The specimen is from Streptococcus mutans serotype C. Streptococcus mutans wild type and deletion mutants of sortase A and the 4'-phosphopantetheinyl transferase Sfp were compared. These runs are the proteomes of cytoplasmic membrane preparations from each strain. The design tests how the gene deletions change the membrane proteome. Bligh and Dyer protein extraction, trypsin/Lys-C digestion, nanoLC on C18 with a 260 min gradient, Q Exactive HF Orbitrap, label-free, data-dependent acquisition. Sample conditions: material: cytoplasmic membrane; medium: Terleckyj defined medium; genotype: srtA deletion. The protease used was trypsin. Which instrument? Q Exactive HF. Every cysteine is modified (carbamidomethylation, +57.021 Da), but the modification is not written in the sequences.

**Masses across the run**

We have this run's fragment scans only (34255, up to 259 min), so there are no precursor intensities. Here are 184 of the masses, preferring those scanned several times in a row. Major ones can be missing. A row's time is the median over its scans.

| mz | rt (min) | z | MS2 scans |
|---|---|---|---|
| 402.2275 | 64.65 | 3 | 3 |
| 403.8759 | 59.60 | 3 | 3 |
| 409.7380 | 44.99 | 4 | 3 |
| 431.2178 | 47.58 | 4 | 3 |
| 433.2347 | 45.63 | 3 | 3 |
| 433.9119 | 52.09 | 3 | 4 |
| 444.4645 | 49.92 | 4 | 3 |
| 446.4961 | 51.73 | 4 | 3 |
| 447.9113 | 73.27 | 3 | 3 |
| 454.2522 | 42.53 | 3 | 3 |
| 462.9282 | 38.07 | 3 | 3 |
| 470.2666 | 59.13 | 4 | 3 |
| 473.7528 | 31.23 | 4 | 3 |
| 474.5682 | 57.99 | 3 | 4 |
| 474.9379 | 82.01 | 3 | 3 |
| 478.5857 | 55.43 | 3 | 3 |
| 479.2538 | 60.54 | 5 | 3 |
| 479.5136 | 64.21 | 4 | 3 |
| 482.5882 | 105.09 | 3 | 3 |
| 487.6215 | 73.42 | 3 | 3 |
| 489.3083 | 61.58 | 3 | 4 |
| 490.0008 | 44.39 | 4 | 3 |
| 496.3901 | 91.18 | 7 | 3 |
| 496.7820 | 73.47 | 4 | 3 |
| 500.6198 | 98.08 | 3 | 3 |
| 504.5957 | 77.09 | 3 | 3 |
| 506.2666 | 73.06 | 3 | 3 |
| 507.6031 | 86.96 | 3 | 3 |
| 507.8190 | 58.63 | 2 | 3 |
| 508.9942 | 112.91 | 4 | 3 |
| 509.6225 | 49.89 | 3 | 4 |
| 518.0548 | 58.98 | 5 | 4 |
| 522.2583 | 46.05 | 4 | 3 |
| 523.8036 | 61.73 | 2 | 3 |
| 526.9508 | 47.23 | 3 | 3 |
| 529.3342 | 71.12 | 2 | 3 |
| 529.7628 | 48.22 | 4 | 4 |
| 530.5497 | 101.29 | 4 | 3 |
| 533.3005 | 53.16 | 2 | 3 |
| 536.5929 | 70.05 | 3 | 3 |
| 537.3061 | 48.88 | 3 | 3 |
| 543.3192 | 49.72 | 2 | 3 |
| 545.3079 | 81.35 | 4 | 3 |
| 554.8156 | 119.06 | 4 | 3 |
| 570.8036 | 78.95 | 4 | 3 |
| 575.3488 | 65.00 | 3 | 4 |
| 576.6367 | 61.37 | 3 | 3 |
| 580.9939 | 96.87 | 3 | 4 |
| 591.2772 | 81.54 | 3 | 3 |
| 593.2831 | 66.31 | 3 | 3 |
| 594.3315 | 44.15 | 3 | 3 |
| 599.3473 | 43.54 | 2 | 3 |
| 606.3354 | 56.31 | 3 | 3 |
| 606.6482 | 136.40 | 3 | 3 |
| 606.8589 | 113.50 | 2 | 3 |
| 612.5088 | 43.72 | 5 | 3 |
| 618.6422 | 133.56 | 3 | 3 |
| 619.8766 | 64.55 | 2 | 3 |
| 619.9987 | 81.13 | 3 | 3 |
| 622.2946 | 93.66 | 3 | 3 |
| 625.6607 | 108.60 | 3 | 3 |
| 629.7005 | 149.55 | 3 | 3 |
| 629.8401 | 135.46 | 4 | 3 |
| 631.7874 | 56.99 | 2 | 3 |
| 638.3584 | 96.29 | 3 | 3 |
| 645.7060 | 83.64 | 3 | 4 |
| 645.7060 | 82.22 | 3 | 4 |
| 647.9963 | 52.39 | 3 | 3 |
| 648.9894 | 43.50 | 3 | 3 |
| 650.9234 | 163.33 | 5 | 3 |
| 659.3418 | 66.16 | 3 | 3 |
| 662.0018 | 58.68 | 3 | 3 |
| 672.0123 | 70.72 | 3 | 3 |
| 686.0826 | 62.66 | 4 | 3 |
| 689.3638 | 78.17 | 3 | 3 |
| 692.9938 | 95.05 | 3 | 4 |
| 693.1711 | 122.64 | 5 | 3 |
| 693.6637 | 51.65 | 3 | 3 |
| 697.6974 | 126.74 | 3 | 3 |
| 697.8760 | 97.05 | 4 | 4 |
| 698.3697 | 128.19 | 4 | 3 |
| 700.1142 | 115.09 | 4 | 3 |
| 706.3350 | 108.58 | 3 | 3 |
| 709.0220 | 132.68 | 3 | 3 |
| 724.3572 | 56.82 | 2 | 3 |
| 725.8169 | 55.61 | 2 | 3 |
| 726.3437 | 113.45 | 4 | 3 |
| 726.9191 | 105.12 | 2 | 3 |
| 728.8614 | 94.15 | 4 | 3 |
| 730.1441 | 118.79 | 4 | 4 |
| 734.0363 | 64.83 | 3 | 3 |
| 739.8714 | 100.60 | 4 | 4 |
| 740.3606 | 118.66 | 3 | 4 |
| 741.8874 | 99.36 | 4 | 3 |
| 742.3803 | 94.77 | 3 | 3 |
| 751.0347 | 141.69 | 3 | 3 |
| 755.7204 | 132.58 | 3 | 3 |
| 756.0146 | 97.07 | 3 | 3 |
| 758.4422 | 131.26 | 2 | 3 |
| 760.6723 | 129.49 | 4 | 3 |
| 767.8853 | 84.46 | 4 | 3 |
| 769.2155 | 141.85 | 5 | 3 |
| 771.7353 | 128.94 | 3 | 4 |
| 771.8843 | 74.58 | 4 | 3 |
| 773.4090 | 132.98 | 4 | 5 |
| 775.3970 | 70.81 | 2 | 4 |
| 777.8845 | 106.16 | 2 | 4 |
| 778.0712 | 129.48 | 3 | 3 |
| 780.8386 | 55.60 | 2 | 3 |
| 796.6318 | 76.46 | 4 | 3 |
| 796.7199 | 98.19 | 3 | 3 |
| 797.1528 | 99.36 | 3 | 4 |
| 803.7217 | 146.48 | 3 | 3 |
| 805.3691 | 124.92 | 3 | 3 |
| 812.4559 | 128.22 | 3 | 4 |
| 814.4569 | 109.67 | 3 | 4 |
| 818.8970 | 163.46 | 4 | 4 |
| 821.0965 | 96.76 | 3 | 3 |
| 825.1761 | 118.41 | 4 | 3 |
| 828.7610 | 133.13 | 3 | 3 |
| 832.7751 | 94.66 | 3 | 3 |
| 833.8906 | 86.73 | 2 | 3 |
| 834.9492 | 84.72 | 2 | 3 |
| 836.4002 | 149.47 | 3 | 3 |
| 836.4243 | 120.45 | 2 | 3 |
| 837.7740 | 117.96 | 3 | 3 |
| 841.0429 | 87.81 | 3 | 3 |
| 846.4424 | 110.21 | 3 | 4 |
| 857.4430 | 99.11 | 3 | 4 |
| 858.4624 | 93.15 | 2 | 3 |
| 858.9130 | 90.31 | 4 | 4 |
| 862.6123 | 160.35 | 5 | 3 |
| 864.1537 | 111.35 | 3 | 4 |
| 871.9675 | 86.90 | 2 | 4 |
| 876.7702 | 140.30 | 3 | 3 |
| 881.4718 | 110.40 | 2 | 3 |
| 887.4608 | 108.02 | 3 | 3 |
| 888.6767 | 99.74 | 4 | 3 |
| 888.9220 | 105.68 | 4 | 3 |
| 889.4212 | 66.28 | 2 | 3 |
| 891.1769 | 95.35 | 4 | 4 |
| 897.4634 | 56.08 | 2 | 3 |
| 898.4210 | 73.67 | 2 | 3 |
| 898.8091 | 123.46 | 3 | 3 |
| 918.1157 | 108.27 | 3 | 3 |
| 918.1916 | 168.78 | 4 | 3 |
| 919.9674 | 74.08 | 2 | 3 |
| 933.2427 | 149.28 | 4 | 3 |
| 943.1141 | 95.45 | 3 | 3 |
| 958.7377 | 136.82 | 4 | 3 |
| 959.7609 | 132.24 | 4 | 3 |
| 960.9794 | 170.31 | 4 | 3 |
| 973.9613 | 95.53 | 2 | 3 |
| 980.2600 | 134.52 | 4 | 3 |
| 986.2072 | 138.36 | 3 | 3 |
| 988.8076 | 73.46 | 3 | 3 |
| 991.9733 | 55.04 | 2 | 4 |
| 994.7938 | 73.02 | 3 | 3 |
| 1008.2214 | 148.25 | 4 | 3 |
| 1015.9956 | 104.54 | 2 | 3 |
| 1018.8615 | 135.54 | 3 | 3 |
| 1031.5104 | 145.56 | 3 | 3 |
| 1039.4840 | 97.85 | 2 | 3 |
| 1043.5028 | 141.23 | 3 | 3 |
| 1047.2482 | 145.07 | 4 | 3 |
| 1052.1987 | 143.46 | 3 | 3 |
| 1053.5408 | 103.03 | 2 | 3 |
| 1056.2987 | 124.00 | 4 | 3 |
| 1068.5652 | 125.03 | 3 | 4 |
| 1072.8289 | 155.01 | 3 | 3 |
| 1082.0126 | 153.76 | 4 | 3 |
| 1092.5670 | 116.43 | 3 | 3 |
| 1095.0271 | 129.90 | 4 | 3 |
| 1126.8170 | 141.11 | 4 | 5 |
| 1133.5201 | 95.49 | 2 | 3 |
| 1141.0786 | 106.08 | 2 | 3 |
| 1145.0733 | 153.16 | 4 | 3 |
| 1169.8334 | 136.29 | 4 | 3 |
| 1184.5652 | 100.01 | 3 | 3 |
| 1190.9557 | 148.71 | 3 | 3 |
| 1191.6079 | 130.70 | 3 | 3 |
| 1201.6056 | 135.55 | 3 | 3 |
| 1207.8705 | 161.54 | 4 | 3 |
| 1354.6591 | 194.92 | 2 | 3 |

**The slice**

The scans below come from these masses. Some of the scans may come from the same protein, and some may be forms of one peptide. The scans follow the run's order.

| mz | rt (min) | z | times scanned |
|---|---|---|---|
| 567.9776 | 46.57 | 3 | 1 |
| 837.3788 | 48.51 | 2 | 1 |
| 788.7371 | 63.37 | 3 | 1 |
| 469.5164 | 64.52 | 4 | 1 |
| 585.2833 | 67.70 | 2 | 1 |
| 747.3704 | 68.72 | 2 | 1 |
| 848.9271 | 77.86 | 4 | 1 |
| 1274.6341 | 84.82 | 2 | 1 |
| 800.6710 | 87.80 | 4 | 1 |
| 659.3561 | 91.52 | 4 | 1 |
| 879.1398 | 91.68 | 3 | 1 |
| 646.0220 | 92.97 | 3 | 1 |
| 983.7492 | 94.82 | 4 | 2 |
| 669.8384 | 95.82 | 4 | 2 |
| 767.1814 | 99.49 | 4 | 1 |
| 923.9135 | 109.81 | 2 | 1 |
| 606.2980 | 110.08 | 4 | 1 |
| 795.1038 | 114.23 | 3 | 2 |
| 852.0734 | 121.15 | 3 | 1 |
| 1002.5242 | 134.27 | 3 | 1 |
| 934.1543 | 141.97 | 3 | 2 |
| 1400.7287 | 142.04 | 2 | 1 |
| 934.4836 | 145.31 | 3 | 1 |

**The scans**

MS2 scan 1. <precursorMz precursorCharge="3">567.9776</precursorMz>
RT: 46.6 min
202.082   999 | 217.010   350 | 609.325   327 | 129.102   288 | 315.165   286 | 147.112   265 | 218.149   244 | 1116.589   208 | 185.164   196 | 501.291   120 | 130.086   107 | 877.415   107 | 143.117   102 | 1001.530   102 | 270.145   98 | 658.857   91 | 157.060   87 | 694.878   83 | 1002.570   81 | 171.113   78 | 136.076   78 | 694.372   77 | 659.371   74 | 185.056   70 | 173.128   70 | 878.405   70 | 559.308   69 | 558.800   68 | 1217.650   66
Peptide: SNLAVTN(+0.98)GGGLRETIAK
Estimated probability: 95%
Lower-ranked matches: n/a
Protein: 5'-nucleotidase (SMU_1213c, Q8CVC5)
Annotated peaks: 147.112 (y1) | 218.149 (y2) | 501.291 (y10^2) | 1116.589 (y11) | 558.800 (y11^2) | 1217.650 (y12) | 609.325 (y12^2) | 658.857 (y13^2) | 694.372 (y14^2) | 202.082 (b2) | 315.165 (b3) | 129.102 (y1-H2O) | 130.086 (y1-NH3) | 185.056 (b2-NH3) | 143.117 (internal-AV-CO) | 171.113 (internal-AV) | 694.878 (y14^2 iso1)

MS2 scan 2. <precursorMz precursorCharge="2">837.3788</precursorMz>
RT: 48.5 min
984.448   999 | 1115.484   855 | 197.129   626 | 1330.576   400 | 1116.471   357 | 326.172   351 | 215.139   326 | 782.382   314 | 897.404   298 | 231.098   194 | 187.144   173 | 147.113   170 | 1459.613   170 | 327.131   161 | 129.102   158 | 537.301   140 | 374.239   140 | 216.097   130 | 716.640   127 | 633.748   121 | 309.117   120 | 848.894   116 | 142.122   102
Peptide: ITESQMSDMNYQVK
Estimated probability: 99%
Lower-ranked matches: n/a
Protein: a variant or close relative of Choline ABC transporter, osmoprotectant binding protein (opuBc, Q8DU55)
Annotated peaks: 147.113 (y1) | 374.239 (y3) | 537.301 (y4) | 782.382 (y6) | 897.404 (y7) | 984.448 (y8) | 1115.484 (y9) | 1330.576 (y11) | 1459.613 (y12) | 215.139 (b2) | 129.102 (y1-H2O) | 197.129 (b2-H2O) | 326.172 (b3-H2O) | 187.144 (a2) | 216.097 (internal-SQ) | 231.098 (internal-TE)

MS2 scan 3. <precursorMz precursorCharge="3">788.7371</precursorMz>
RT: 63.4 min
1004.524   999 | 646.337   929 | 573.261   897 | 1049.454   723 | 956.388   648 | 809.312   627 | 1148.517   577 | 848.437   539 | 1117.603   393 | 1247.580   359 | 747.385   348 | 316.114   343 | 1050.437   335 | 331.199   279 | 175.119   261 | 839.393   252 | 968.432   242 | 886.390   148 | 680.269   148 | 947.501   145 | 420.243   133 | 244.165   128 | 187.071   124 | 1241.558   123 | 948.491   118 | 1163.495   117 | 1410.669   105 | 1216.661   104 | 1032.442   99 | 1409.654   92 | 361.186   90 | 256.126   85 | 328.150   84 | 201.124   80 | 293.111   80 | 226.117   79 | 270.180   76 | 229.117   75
Peptide: NKNIDGDEYVVIGVTTPETATK
Estimated probability: 90%
Lower-ranked matches: n/a
Protein: 5'-nucleotidase (SMU_1213c, Q8CVC5)
Annotated peaks: 420.243 (y4) | 646.337 (y6) | 747.385 (y7) | 848.437 (y8) | 947.501 (y9) | 1004.524 (y10) | 1117.603 (y11) | 1216.661 (y12) | 886.390 (b8) | 1049.454 (b9) | 1148.517 (b10) | 1247.580 (b11) | 226.117 (b2-NH3) | 201.124 (internal-VT) | 229.117 (internal-ID) | 270.180 (internal-VIG) | 293.111 (internal-EY) | 328.150 (internal-TPE)

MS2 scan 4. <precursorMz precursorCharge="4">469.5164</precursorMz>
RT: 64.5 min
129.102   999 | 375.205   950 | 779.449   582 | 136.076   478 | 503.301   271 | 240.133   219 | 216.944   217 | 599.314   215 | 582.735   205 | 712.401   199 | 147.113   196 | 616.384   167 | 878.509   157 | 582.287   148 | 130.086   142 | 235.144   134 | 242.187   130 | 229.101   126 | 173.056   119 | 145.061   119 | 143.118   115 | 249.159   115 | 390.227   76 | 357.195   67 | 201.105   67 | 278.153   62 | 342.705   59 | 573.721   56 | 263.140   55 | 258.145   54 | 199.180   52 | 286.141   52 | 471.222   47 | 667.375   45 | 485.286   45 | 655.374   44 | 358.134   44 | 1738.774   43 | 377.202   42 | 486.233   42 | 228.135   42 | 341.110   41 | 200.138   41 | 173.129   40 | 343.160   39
Peptide: DGILKQDNLVYLKPMK
Estimated probability: 99%
Lower-ranked matches: n/a
Protein: Choline ABC transporter, osmoprotectant binding protein (opuBc, Q8DU55)
Annotated peaks: 147.113 (y1) | 278.153 (y2) | 375.205 (y3) | 503.301 (y4) | 616.384 (y5) | 779.449 (y6) | 390.227 (y6^2) | 878.509 (y7) | 173.056 (b2) | 286.141 (b3) | 655.374 (b6) | 129.102 (y1-H2O) | 130.086 (y1-NH3) | 357.195 (y3-H2O) | 145.061 (a2) | 258.145 (a3) | 200.138 (internal-NL-CO) | 201.105 (internal-PM-CO) | 228.135 (internal-NL) | 229.101 (internal-PM) | 235.144 (internal-VY-CO) | 242.187 (internal-LK) | 263.140 (internal-VY) | 343.160 (internal-DNL) | 358.134 (internal-QDN) | 471.222 (internal-QDNL) | 486.233 (internal-KQDN) | 136.076 (imm. Y)

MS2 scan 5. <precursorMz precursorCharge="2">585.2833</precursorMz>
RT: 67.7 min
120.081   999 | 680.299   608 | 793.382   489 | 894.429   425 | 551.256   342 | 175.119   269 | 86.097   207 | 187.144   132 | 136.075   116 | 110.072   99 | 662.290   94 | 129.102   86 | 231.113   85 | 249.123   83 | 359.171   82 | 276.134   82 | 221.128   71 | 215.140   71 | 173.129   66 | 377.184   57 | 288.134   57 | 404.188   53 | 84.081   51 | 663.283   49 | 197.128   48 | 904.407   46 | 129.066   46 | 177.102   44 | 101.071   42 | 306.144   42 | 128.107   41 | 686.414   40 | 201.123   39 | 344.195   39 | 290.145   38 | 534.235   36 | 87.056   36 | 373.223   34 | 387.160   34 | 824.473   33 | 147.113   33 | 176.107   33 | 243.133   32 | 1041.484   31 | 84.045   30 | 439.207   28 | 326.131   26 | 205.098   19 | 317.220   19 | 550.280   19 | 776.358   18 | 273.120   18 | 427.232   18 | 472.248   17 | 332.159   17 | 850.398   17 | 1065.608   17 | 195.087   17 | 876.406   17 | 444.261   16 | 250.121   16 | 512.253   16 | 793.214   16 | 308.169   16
Peptide: AGFTLEFNDR
Estimated probability: 99%
Lower-ranked matches: n/a
Protein: Choline ABC transporter, osmoprotectant binding protein (opuBc, Q8DU55)
Annotated peaks: 175.119 (y1) | 290.145 (y2) | 404.188 (y3) | 551.256 (y4) | 680.299 (y5) | 793.382 (y6) | 894.429 (y7) | 129.066 (b2) | 276.134 (b3) | 377.184 (b4) | 273.120 (y2-NH3) | 387.160 (y3-NH3) | 534.235 (y4-NH3) | 662.290 (y5-H2O) | 776.358 (y6-NH3) | 439.207 (y7-NH3^2) | 512.253 (y8-H2O^2) | 359.171 (b4-H2O) | 101.071 (a2) | 177.102 (internal-GF-CO) | 187.144 (internal-TL-CO) | 197.128 (internal-TL-H2O) | 205.098 (internal-GF) | 215.140 (internal-TL) | 221.128 (internal-FT-CO) | 231.113 (internal-FT-H2O) | 243.133 (internal-LE) | 249.123 (internal-FT) | 288.134 (internal-GFT-H2O) | 306.144 (internal-GFT) | 84.045 (imm. E-H2O) | 86.097 (imm. L/I) | 87.056 (imm. N) | 120.081 (imm. F)

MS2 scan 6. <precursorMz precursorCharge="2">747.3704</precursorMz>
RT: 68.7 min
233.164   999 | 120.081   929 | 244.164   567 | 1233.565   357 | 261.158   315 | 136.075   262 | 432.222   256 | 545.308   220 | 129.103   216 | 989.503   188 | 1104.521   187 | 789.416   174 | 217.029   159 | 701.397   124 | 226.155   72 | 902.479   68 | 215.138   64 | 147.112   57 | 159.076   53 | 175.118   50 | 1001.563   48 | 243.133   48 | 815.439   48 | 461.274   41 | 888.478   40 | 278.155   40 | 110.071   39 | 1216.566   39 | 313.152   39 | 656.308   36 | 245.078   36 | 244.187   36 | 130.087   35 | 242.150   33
Peptide: FLEDSSNGVIGMPK
Estimated probability: 99%
Lower-ranked matches: n/a
Protein: 5'-nucleotidase (SMU_1213c, Q8CVC5)
Annotated peaks: 147.112 (y1) | 244.164 (y2) | 432.222 (y4) | 545.308 (y5) | 701.397 (y7) | 815.439 (y8) | 902.479 (y9) | 989.503 (y10) | 1104.521 (y11) | 1233.565 (y12) | 261.158 (b2) | 129.103 (y1-H2O) | 130.087 (y1-NH3) | 226.155 (y2-H2O) | 233.164 (a2) | 215.138 (internal-LE-CO) | 243.133 (internal-LE) | 120.081 (imm. F)

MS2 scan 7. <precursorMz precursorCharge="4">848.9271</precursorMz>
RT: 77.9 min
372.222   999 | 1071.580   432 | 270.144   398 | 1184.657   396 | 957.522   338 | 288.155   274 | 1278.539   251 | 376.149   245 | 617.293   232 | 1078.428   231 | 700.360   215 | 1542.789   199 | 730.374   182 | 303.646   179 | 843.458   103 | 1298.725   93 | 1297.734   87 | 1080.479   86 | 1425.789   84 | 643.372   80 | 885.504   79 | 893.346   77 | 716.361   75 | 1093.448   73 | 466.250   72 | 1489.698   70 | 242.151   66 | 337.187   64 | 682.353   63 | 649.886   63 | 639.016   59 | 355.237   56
Peptide: SISISSTKDSDGDGQPDYLQLIADNKATVPQK isolated at M+1
Estimated probability: 90%
Lower-ranked matches: n/a
Protein: 5'-nucleotidase (SMU_1213c, Q8CVC5)
Annotated peaks: 372.222 (y3) | 643.372 (y6) | 885.504 (y8) | 1071.580 (y10) | 1184.657 (y11) | 1297.734 (y12) | 1425.789 (y13) | 957.522 (y17^2) | 288.155 (b3) | 270.144 (b3-H2O) | 242.151 (internal-LQ) | 376.149 (internal-PDY) | 617.293 (internal-PDYLQ) | 730.374 (internal-PDYLQL)

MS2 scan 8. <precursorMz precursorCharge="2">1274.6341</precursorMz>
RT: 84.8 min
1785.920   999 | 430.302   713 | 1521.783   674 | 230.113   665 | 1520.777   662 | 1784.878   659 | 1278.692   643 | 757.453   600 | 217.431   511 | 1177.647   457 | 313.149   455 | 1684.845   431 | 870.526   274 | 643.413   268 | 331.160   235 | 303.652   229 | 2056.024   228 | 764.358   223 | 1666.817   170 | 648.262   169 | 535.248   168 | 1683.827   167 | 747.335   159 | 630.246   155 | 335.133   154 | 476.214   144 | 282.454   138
Peptide: TQTYGNVTYNQTGSYLNNVGLIK
Estimated probability: 90%
Lower-ranked matches: n/a
Protein: 5'-nucleotidase (SMU_1213c, Q8CVC5)
Annotated peaks: 430.302 (y4) | 643.413 (y6) | 757.453 (y7) | 870.526 (y8) | 1177.647 (y11) | 1278.692 (y12) | 1520.777 (y14) | 230.113 (b2) | 331.160 (b3) | 764.358 (b7) | 1666.817 (y15-NH3) | 313.149 (b3-H2O) | 476.214 (b4-H2O) | 648.262 (b6-NH3) | 747.335 (b7-NH3) | 335.133 (internal-YGN) | 1521.783 (y14 iso1)

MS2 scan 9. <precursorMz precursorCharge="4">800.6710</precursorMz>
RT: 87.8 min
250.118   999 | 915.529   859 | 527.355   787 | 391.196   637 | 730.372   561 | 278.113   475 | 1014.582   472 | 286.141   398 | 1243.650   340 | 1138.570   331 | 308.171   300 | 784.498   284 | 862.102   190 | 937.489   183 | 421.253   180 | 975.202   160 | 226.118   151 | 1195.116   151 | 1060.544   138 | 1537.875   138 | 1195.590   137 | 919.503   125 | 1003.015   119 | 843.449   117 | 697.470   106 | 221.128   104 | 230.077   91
Peptide: NYIILGHLGVDTTTKEEWRGDSLAQALAK
Estimated probability: 60%
Lower-ranked matches: n/a
Protein: 5'-nucleotidase (SMU_1213c, Q8CVC5), if the peptide is right
Annotated peaks: 1003.015 (y18^2) | 1138.570 (y21^2) | 1195.116 (y22^2) | 278.113 (b2) | 391.196 (b3) | 250.118 (a2) | 308.171 (internal-LGH) | 421.253 (internal-ILGH)

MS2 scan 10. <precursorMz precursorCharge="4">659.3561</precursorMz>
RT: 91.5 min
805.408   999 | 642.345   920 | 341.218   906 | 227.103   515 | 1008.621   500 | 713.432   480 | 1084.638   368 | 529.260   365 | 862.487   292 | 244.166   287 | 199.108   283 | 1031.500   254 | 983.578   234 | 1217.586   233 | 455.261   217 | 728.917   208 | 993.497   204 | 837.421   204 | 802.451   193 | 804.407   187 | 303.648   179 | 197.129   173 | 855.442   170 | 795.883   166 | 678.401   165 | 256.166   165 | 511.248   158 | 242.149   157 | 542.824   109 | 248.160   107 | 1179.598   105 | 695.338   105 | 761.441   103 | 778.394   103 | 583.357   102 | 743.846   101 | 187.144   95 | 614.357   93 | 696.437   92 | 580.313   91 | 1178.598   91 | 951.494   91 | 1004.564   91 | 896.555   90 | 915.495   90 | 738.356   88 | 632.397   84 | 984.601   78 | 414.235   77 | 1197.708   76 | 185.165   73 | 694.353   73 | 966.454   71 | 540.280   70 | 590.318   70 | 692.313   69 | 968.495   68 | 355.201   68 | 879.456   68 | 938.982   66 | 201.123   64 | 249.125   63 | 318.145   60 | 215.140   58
Peptide: KGDIDIYPEFTGTITSSLLKNPPK
Estimated probability: 99%
Lower-ranked matches: n/a
Protein: Choline ABC transporter, osmoprotectant binding protein (opuBc, Q8DU55)
Annotated peaks: 244.166 (y2) | 341.218 (y3) | 455.261 (y4) | 583.357 (y5) | 696.437 (y6) | 896.555 (y8) | 983.578 (y9) | 1084.638 (y10) | 542.824 (y10^2) | 1197.708 (y11) | 678.401 (y13^2) | 728.917 (y14^2) | 802.451 (y15^2) | 915.495 (y17^2) | 414.235 (b4) | 529.260 (b5) | 642.345 (b6) | 805.408 (b7) | 1031.500 (b9) | 199.108 (b4-NH3^2) | 511.248 (b5-H2O) | 187.144 (internal-TI-CO) | 197.129 (internal-TI-H2O) | 201.123 (internal-SL) | 215.140 (internal-TI) | 227.103 (internal-PE) | 249.125 (internal-FT)
Likely interfering peptide: VGVLQYVSHNALDEIYR (3+), giving 256.166 (b3) | 695.338 (y5) | 879.456 (y7) | 993.497 (y8) | 1217.586 (y10)

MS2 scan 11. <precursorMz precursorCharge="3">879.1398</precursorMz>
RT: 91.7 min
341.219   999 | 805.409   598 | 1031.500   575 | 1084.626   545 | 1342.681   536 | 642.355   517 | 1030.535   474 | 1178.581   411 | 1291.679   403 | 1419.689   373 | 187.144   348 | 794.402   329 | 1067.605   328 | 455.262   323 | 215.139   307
Peptide: KGDIDIYPEFTGTITSSLLKNPPK isolated at M+1
Estimated probability: 90%
Lower-ranked matches: n/a
Protein: Choline ABC transporter, osmoprotectant binding protein (opuBc, Q8DU55)
Annotated peaks: 341.219 (y3) | 455.262 (y4) | 1084.626 (y10) | 642.355 (b6) | 805.409 (b7) | 1031.500 (b9) | 1178.581 (b10) | 1067.605 (y10-NH3) | 1419.689 (b13-H2O) | 187.144 (internal-TI-CO) | 215.139 (internal-TI)

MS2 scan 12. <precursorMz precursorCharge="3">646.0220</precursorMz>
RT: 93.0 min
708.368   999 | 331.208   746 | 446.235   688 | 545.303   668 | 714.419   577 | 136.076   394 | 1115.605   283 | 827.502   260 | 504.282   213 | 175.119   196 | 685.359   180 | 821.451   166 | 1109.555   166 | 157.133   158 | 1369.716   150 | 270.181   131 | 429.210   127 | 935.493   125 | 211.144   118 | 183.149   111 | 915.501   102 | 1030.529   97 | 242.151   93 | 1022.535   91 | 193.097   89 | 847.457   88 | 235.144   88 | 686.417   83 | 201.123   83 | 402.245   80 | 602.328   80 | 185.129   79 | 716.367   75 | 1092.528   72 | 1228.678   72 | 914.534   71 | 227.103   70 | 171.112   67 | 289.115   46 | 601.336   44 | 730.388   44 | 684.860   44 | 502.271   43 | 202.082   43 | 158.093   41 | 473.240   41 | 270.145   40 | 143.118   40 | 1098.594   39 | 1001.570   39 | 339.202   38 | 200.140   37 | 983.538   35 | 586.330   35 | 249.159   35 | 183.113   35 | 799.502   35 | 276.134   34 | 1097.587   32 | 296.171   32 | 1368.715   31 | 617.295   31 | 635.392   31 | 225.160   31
Peptide: KLDFPIISSNIYVN(+0.98)GVR
Estimated probability: 99%
Lower-ranked matches: n/a
Protein: 5'-nucleotidase (SMU_1213c, Q8CVC5)
Annotated peaks: 175.119 (y1) | 331.208 (y3) | 446.235 (y4) | 545.303 (y5) | 708.368 (y6) | 821.451 (y7) | 935.493 (y8) | 1022.535 (y9) | 1109.555 (y10) | 504.282 (b4) | 601.336 (b5) | 714.419 (b6) | 827.502 (b7) | 914.534 (b8) | 1001.570 (b9) | 1115.605 (b10) | 158.093 (y1-NH3) | 429.210 (y4-NH3) | 1092.528 (y10-NH3) | 225.160 (b2-NH3) | 339.202 (b3-H2O) | 799.502 (a7) | 183.113 (internal-IS-H2O) | 183.149 (internal-PI-CO) | 201.123 (internal-IS) | 202.082 (internal-SN) | 211.144 (internal-PI) | 289.115 (internal-SSN) | 473.240 (internal-LDFP) | 136.076 (imm. Y)

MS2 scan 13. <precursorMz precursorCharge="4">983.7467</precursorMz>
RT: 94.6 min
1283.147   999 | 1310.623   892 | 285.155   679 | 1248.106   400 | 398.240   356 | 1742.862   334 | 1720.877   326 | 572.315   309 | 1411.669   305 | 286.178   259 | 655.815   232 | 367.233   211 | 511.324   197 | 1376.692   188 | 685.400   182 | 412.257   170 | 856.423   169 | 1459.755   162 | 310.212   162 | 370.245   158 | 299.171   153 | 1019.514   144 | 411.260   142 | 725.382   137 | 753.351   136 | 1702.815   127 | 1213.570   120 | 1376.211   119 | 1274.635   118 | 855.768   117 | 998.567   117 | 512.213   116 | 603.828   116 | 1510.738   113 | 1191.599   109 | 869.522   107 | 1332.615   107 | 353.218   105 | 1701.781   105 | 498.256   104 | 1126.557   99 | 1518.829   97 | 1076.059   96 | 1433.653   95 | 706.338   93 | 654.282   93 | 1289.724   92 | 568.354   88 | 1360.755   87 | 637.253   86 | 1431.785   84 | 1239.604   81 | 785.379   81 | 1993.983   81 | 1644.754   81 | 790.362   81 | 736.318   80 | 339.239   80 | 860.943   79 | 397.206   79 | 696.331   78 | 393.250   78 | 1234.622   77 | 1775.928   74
Peptide: no reliable match

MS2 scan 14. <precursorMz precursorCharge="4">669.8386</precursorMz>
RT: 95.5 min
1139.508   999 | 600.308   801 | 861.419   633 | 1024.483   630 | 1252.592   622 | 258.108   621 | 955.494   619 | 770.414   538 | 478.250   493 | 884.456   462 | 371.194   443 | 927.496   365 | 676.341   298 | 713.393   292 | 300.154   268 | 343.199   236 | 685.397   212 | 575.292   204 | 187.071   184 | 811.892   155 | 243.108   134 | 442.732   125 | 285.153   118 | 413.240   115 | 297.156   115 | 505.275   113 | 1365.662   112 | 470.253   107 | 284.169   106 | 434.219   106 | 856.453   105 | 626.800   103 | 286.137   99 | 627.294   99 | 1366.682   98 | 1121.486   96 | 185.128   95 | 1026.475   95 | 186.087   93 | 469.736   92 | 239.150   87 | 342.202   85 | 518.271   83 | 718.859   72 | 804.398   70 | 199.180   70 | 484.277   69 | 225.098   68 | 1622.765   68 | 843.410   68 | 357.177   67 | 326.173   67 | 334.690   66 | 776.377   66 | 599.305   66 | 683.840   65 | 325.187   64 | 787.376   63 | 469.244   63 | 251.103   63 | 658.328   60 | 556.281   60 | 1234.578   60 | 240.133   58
Peptide: VRETNLGNAVADALLDYGQTGFSHK
Estimated probability: 99%
Lower-ranked matches: n/a
Protein: 5'-nucleotidase (SMU_1213c, Q8CVC5)
Annotated peaks: 284.169 (y2) | 518.271 (y4) | 575.292 (y5) | 676.341 (y6) | 804.398 (y7) | 861.419 (y8) | 1024.483 (y9) | 1139.508 (y10) | 1252.592 (y11) | 626.800 (y11^2) | 718.859 (y13^2) | 776.377 (y14^2) | 1622.765 (y15) | 811.892 (y15^2) | 600.308 (b5) | 713.393 (b6) | 770.414 (b7) | 884.456 (b8) | 442.732 (b8^2) | 955.494 (b9) | 478.250 (b9^2) | 658.328 (y6-H2O) | 787.376 (y7-NH3) | 843.410 (y8-H2O) | 1234.578 (y11-H2O) | 239.150 (b2-NH3) | 469.244 (b4-NH3) | 434.219 (b8-NH3^2) | 469.736 (b9-NH3^2) | 685.397 (a6) | 927.496 (a9) | 185.128 (internal-AL) | 186.087 (internal-NA) | 187.071 (internal-AD) | 225.098 (internal-SH) | 243.108 (internal-GNA) | 258.108 (internal-ADA) | 285.153 (internal-NLG) | 286.137 (internal-VAD) | 300.154 (internal-DAL) | 342.202 (internal-LLD) | 357.177 (internal-AVAD) | 371.194 (internal-ADAL) | 413.240 (internal-DALL)

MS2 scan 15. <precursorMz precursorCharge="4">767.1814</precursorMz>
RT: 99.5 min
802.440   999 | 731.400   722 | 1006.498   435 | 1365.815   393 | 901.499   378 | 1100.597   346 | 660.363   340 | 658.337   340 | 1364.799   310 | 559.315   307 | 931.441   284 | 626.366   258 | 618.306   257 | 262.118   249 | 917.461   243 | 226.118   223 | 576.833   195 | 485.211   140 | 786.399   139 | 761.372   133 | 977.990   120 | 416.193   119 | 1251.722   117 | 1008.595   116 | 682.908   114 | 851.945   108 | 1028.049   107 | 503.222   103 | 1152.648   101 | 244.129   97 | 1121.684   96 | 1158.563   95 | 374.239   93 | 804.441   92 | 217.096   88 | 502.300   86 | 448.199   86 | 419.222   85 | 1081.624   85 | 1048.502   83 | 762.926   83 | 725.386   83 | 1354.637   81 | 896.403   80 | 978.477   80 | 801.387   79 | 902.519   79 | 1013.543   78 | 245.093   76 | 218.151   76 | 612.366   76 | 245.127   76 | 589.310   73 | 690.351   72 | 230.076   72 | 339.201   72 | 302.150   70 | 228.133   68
Peptide: DKPITKGDIIAVLPFGNSVAQVAATGQNIK
Estimated probability: 90%
Lower-ranked matches: n/a
Protein: 5'-nucleotidase (SMU_1213c, Q8CVC5)
Annotated peaks: 374.239 (y3) | 502.300 (y4) | 559.315 (y5) | 660.363 (y6) | 731.400 (y7) | 802.440 (y8) | 901.499 (y9) | 1100.597 (y11) | 244.129 (b2) | 1081.624 (b10) | 1152.648 (b11) | 576.833 (b11^2) | 1251.722 (b12) | 626.366 (b12^2) | 1364.799 (b13) | 682.908 (b13^2) | 226.118 (b2-H2O) | 419.222 (b8-H2O^2) | 762.926 (p-NH3^4) | 228.133 (internal-QV) | 245.127 (internal-PF) | 302.150 (internal-PFG) | 416.193 (internal-PFGN) | 503.222 (internal-PFGNS)

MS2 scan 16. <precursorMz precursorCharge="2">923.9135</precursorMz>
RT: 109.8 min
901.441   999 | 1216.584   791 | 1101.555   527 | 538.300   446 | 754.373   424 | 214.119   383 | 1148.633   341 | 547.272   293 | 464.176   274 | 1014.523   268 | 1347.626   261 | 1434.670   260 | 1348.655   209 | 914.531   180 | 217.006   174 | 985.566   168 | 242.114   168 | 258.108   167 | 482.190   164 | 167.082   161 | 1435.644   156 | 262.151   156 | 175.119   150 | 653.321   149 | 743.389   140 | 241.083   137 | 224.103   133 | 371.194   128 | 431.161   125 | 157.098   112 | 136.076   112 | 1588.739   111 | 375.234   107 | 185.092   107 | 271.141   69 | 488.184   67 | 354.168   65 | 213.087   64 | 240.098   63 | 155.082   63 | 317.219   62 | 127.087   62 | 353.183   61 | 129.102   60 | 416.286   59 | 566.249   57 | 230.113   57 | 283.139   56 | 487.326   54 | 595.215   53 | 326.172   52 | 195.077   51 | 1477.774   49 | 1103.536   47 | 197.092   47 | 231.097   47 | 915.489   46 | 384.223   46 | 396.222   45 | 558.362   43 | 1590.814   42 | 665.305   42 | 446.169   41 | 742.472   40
Peptide: EEGPSMDSIFTDYLSR
Estimated probability: 99%
Lower-ranked matches: n/a
Protein: 5'-nucleotidase (SMU_1213c, Q8CVC5)
Annotated peaks: 175.119 (y1) | 262.151 (y2) | 375.234 (y3) | 538.300 (y4) | 653.321 (y5) | 754.373 (y6) | 901.441 (y7) | 1014.523 (y8) | 1101.555 (y9) | 1216.584 (y10) | 1347.626 (y11) | 1434.670 (y12) | 1588.739 (y14) | 665.305 (y11-H2O^2) | 241.083 (b2-H2O) | 482.190 (b5-H2O) | 231.097 (a2) | 127.087 (internal-GP-CO) | 155.082 (internal-GP) | 157.098 (internal-PS-CO) | 167.082 (internal-PS-H2O) | 185.092 (internal-PS) | 224.103 (internal-GPS-H2O) | 242.114 (internal-GPS) | 431.161 (internal-PSMD) | 136.076 (imm. Y)
Likely interfering peptide: QEIETVYAGDIAAAVGLK (2+), giving 258.108 (b2) | 317.219 (y3) | 371.194 (b3) | 416.286 (y4) | 487.326 (y5) | 558.362 (y6) | 914.531 (y10) | 985.566 (y11) | 1148.633 (y12)

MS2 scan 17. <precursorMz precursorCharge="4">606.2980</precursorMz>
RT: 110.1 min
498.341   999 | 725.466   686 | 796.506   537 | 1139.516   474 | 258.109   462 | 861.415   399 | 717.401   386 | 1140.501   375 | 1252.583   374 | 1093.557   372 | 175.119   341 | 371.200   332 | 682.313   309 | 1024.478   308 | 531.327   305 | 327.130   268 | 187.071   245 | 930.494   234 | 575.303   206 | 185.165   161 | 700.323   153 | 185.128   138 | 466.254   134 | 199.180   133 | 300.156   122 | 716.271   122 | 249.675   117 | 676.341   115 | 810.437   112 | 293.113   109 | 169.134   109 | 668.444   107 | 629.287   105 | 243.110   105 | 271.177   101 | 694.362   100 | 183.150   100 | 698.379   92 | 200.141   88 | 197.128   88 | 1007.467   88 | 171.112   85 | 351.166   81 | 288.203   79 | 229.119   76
Peptide: ETNLGNAVADALLDYGQTGFSHK isolated at M+1
Estimated probability: 90%
Lower-ranked matches: n/a
Protein: 5'-nucleotidase (SMU_1213c, Q8CVC5)
Annotated peaks: 371.200 (y3) | 575.303 (y5) | 676.341 (y6) | 861.415 (y8) | 1024.478 (y9) | 1139.516 (y10) | 1252.583 (y11) | 629.287 (b6) | 700.323 (b7) | 1007.467 (y9-NH3) | 327.130 (b3-H2O) | 682.313 (b7-H2O) | 243.110 (internal-GNA) | 258.109 (internal-ADA) | 300.156 (internal-DAL)

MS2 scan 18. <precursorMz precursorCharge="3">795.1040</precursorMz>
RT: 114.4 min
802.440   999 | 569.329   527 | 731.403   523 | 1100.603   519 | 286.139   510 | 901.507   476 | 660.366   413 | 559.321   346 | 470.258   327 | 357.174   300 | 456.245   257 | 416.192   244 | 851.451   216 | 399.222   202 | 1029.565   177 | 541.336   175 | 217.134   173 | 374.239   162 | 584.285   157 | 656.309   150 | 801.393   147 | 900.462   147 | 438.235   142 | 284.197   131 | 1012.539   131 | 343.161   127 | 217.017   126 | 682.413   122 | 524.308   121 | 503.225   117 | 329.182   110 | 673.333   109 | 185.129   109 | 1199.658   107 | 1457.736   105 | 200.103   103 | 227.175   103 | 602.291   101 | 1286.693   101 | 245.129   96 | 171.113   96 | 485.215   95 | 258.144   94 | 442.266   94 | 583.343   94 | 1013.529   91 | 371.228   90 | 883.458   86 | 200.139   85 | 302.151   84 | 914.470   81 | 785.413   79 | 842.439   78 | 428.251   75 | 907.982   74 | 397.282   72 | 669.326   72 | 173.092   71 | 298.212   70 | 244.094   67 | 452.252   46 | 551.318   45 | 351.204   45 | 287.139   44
Compared with scan 15, the neutral mass is about 682.41 Da lighter. Recurring here: scan 15's y3, y5, y6, y7, y8, y9 and y11. Moved by the same mass: scan 15's b10 to 399.222 (b4 here), b12 to 569.329 (b6 here).
Peptide: GDIIAVLPFGNSVAQVAATGQNIK
Estimated probability: 99%
Lower-ranked matches: n/a
Protein: 5'-nucleotidase (SMU_1213c, Q8CVC5)
Annotated peaks: 374.239 (y3) | 559.321 (y5) | 660.366 (y6) | 731.403 (y7) | 802.440 (y8) | 901.507 (y9) | 1029.565 (y10) | 1100.603 (y11) | 1199.658 (y12) | 1286.693 (y13) | 851.451 (y17^2) | 907.982 (y18^2) | 286.139 (b3) | 399.222 (b4) | 470.258 (b5) | 569.329 (b6) | 682.413 (b7) | 785.413 (y8-NH3) | 1012.539 (y10-NH3) | 842.439 (y17-H2O^2) | 452.252 (b5-H2O) | 551.318 (b6-H2O) | 258.144 (a3) | 371.228 (a4) | 442.266 (a5) | 541.336 (a6) | 171.113 (internal-AV) | 173.092 (internal-AT) | 185.129 (internal-IA) | 200.103 (internal-AQ) | 217.134 (internal-PF-CO) | 227.175 (internal-II) | 245.129 (internal-PF) | 284.197 (internal-IAV) | 298.212 (internal-IIA) | 302.151 (internal-PFG) | 397.282 (internal-IIAV) | 416.192 (internal-PFGN) | 503.225 (internal-PFGNS) | 602.291 (internal-PFGNSV)

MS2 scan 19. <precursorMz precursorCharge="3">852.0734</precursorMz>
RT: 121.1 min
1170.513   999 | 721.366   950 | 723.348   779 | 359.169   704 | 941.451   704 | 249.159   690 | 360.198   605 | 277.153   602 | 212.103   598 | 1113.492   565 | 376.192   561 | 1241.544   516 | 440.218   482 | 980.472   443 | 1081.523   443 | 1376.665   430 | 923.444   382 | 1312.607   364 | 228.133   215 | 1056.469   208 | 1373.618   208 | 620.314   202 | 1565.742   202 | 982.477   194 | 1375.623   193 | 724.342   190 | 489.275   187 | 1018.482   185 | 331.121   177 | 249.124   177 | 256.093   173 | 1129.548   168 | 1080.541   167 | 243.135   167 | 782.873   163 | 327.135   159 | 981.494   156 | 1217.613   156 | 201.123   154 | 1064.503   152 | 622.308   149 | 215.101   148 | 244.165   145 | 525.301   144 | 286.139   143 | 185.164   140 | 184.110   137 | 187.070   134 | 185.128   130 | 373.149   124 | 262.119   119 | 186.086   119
Peptide: IYYLVTNDFLAAGGDGYTMLGGSR
Estimated probability: 90%
Lower-ranked matches: n/a
Protein: 5'-nucleotidase (SMU_1213c, Q8CVC5)
Annotated peaks: 376.192 (y4) | 489.275 (y5) | 620.314 (y6) | 721.366 (y7) | 941.451 (y9) | 1056.469 (y10) | 1113.492 (y11) | 1170.513 (y12) | 1241.544 (y13) | 277.153 (b2) | 440.218 (b3) | 982.477 (b8) | 1129.548 (b9) | 359.169 (y4-NH3) | 923.444 (y9-H2O) | 249.159 (a2) | 185.128 (internal-LA) | 186.086 (internal-AGG) | 201.123 (internal-VT) | 228.133 (internal-LGG) | 331.121 (internal-TND)
Likely interfering peptide: GEWFLFDHNGVAVTGTVTFNGQR (3+), giving 187.070 (b2) | 360.198 (y3) | 373.149 (b3) | 1080.541 (y10) | 1373.618 (b12)

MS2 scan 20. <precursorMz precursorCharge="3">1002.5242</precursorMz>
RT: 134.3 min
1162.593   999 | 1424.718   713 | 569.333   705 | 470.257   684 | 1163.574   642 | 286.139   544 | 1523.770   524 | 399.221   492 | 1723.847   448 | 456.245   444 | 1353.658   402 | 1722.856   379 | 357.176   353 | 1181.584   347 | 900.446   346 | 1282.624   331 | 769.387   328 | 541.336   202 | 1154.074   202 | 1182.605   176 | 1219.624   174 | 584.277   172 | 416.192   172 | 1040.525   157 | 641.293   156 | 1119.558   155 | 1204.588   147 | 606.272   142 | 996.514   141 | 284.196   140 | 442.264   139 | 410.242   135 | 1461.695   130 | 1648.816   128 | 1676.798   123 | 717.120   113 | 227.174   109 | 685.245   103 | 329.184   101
Against scan 18, this peptide measures about 622.26 Da heavier. Shared peaks include scan 18's b3, b4, b5 and b6. Moved by the same mass: scan 18's y3 to 996.514 (y8 here), y5 to 1181.584 (y10 here), y6 to 1282.624 (y11 here), y7 to 1353.658 (y12 here), y8 to 1424.718 (y13 here).
Peptide: GDIIAVLPFGNSVAQVAATGQNIKDMFTK
Estimated probability: 90%
Lower-ranked matches: n/a
Protein: 5'-nucleotidase (SMU_1213c, Q8CVC5)
Annotated peaks: 641.293 (y5) | 769.387 (y6) | 996.514 (y8) | 1181.584 (y10) | 1282.624 (y11) | 1353.658 (y12) | 1424.718 (y13) | 1523.770 (y14) | 1722.856 (y16) | 1040.525 (y20^2) | 1162.593 (y22^2) | 286.139 (b3) | 399.221 (b4) | 470.257 (b5) | 569.333 (b6) | 1163.574 (y10-H2O) | 1154.074 (y22-NH3^2) | 442.264 (a5) | 541.336 (a6) | 227.174 (internal-II) | 284.196 (internal-IAV) | 416.192 (internal-PFGN) | 1723.847 (y16 iso1)

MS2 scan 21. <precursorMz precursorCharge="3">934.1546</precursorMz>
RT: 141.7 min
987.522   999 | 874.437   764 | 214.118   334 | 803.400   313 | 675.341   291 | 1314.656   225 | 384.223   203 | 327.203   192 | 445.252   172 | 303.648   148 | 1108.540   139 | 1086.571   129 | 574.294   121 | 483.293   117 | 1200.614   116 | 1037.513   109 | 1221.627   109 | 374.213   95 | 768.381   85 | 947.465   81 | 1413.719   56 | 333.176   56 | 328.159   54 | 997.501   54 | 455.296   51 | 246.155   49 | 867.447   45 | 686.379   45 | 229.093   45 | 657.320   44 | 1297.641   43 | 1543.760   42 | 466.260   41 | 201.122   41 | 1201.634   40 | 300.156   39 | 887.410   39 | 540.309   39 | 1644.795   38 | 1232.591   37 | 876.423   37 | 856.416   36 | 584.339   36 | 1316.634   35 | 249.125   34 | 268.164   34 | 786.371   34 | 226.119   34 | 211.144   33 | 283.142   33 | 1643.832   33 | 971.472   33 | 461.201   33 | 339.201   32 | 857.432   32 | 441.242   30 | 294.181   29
Peptide: NVLGVTFTDPITEVNNVIAQTEAQAR
Estimated probability: 99%
Lower-ranked matches: n/a
Protein: 5'-nucleotidase (SMU_1213c, Q8CVC5)
Annotated peaks: 246.155 (y2) | 374.213 (y3) | 445.252 (y4) | 574.294 (y5) | 675.341 (y6) | 803.400 (y7) | 874.437 (y8) | 987.522 (y9) | 1643.832 (y15) | 214.118 (b2) | 327.203 (b3) | 384.223 (b4) | 483.293 (b5) | 584.339 (b6) | 786.371 (y7-NH3) | 856.416 (y8-H2O) | 1297.641 (y12-NH3) | 466.260 (b5-NH3) | 455.296 (a5) | 201.122 (internal-VT) | 211.144 (internal-PI) | 229.093 (internal-NN) | 249.125 (internal-TF) | 328.159 (internal-VNN) | 441.242 (internal-NNVI) | 461.201 (internal-FTDP)

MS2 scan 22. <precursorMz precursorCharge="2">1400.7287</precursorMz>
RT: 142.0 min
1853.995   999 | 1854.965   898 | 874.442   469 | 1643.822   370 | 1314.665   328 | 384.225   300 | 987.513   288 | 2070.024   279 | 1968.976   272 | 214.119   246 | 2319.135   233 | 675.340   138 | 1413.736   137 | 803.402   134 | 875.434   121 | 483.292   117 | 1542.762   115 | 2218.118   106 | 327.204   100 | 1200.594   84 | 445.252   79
The same neutral mass as scan 21, in a different charge state and at about the same time. The peaks in common include scan 21's b4, b5, y4, y6, y7, y8, y9 and y15.
Peptide: NVLGVTFTDPITEVNNVIAQTEAQAR
Estimated probability: 99%
Lower-ranked matches: n/a
Protein: 5'-nucleotidase (SMU_1213c, Q8CVC5)
Annotated peaks: 445.252 (y4) | 675.340 (y6) | 803.402 (y7) | 874.442 (y8) | 987.513 (y9) | 1314.665 (y12) | 1413.736 (y13) | 1542.762 (y14) | 1643.822 (y15) | 1853.995 (y17) | 1968.976 (y18) | 2070.024 (y19) | 214.119 (b2) | 327.204 (b3) | 384.225 (b4) | 483.292 (b5) | 1200.594 (y22-NH3^2)

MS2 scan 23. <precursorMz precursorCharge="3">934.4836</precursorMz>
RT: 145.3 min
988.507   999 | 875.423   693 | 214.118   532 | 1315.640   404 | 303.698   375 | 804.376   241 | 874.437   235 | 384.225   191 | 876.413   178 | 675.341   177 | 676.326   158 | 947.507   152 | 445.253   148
Against scan 22, the neutral mass is about 0.99 Da heavier. Recurring here: scan 22's b2, b4, y4 and y6. Shifted by that mass: that scan's y7 to 804.376, y8 to 875.423, y9 to 988.507.
Peptide: NVLGVTFTDPITEVNNVIAQ(+0.98)TEAQAR
Estimated probability: 80%
Lower-ranked matches: n/a
Protein: 5'-nucleotidase (SMU_1213c, Q8CVC5), if the peptide is right
Annotated peaks: 445.253 (y4) | 675.341 (y6) | 804.376 (y7) | 875.423 (y8) | 988.507 (y9) | 214.118 (b2) | 384.225 (b4)

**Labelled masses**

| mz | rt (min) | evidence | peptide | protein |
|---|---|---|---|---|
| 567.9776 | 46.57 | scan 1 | SNLAVTN(+0.98)GGGLRETIAK | 5'-nucleotidase (Q8CVC5) |
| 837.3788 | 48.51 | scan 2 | ITESQMSDMNYQVK | a variant or close relative of opuBc |
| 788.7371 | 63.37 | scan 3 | NKNIDGDEYVVIGVTTPETATK | 5'-nucleotidase (Q8CVC5) |
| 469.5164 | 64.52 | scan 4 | DGILKQDNLVYLKPMK | opuBc |
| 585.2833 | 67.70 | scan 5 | AGFTLEFNDR | opuBc |
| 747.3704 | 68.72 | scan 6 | FLEDSSNGVIGMPK | 5'-nucleotidase (Q8CVC5) |
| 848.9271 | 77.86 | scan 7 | SISISSTKDSDGDGQPDYLQLIADNKATVPQK isolated at M+1 | 5'-nucleotidase (Q8CVC5) |
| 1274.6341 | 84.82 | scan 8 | TQTYGNVTYNQTGSYLNNVGLIK | 5'-nucleotidase (Q8CVC5) |
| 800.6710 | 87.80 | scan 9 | NYIILGHLGVDTTTKEEWRGDSLAQALAK (uncertain) | 5'-nucleotidase (Q8CVC5), if the peptide is right |
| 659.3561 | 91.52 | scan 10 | KGDIDIYPEFTGTITSSLLKNPPK | opuBc |
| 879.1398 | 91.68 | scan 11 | KGDIDIYPEFTGTITSSLLKNPPK isolated at M+1 | opuBc |
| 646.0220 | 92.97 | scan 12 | KLDFPIISSNIYVN(+0.98)GVR | 5'-nucleotidase (Q8CVC5) |
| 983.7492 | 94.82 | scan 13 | not assigned | - |
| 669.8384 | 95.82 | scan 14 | VRETNLGNAVADALLDYGQTGFSHK | 5'-nucleotidase (Q8CVC5) |
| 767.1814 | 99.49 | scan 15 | DKPITKGDIIAVLPFGNSVAQVAATGQNIK | 5'-nucleotidase (Q8CVC5) |
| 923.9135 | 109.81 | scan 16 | EEGPSMDSIFTDYLSR | 5'-nucleotidase (Q8CVC5) |
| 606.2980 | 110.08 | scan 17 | ETNLGNAVADALLDYGQTGFSHK isolated at M+1 | 5'-nucleotidase (Q8CVC5) |
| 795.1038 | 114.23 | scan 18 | GDIIAVLPFGNSVAQVAATGQNIK | 5'-nucleotidase (Q8CVC5) |
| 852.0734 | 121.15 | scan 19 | IYYLVTNDFLAAGGDGYTMLGGSR | 5'-nucleotidase (Q8CVC5) |
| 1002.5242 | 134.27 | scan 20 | GDIIAVLPFGNSVAQVAATGQNIKDMFTK | 5'-nucleotidase (Q8CVC5) |
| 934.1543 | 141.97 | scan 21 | NVLGVTFTDPITEVNNVIAQTEAQAR | 5'-nucleotidase (Q8CVC5) |
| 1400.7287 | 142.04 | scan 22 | NVLGVTFTDPITEVNNVIAQTEAQAR | 5'-nucleotidase (Q8CVC5) |
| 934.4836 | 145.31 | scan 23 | NVLGVTFTDPITEVNNVIAQ(+0.98)TEAQAR (uncertain) | 5'-nucleotidase (Q8CVC5), if the peptide is right |

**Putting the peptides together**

- Scans 1, 3, 6, 7, 8, 12, 14, 15, 16, 17, 18, 19, 20, 21 and 22: 14 peptides of 5'-nucleotidase (SMU_1213c, Q8CVC5). These scans cover residues 124-137, 206-222, 233-254, 259-284, 341-363, 425-501, 572-611 and 626-657 of its 704 residues. Scans 9 and 23 may belong here too.
- Scans 2, 4, 5, 10 and 11: 4 peptides of Choline ABC transporter, osmoprotectant binding protein (opuBc, Q8DU55) or of its close relatives.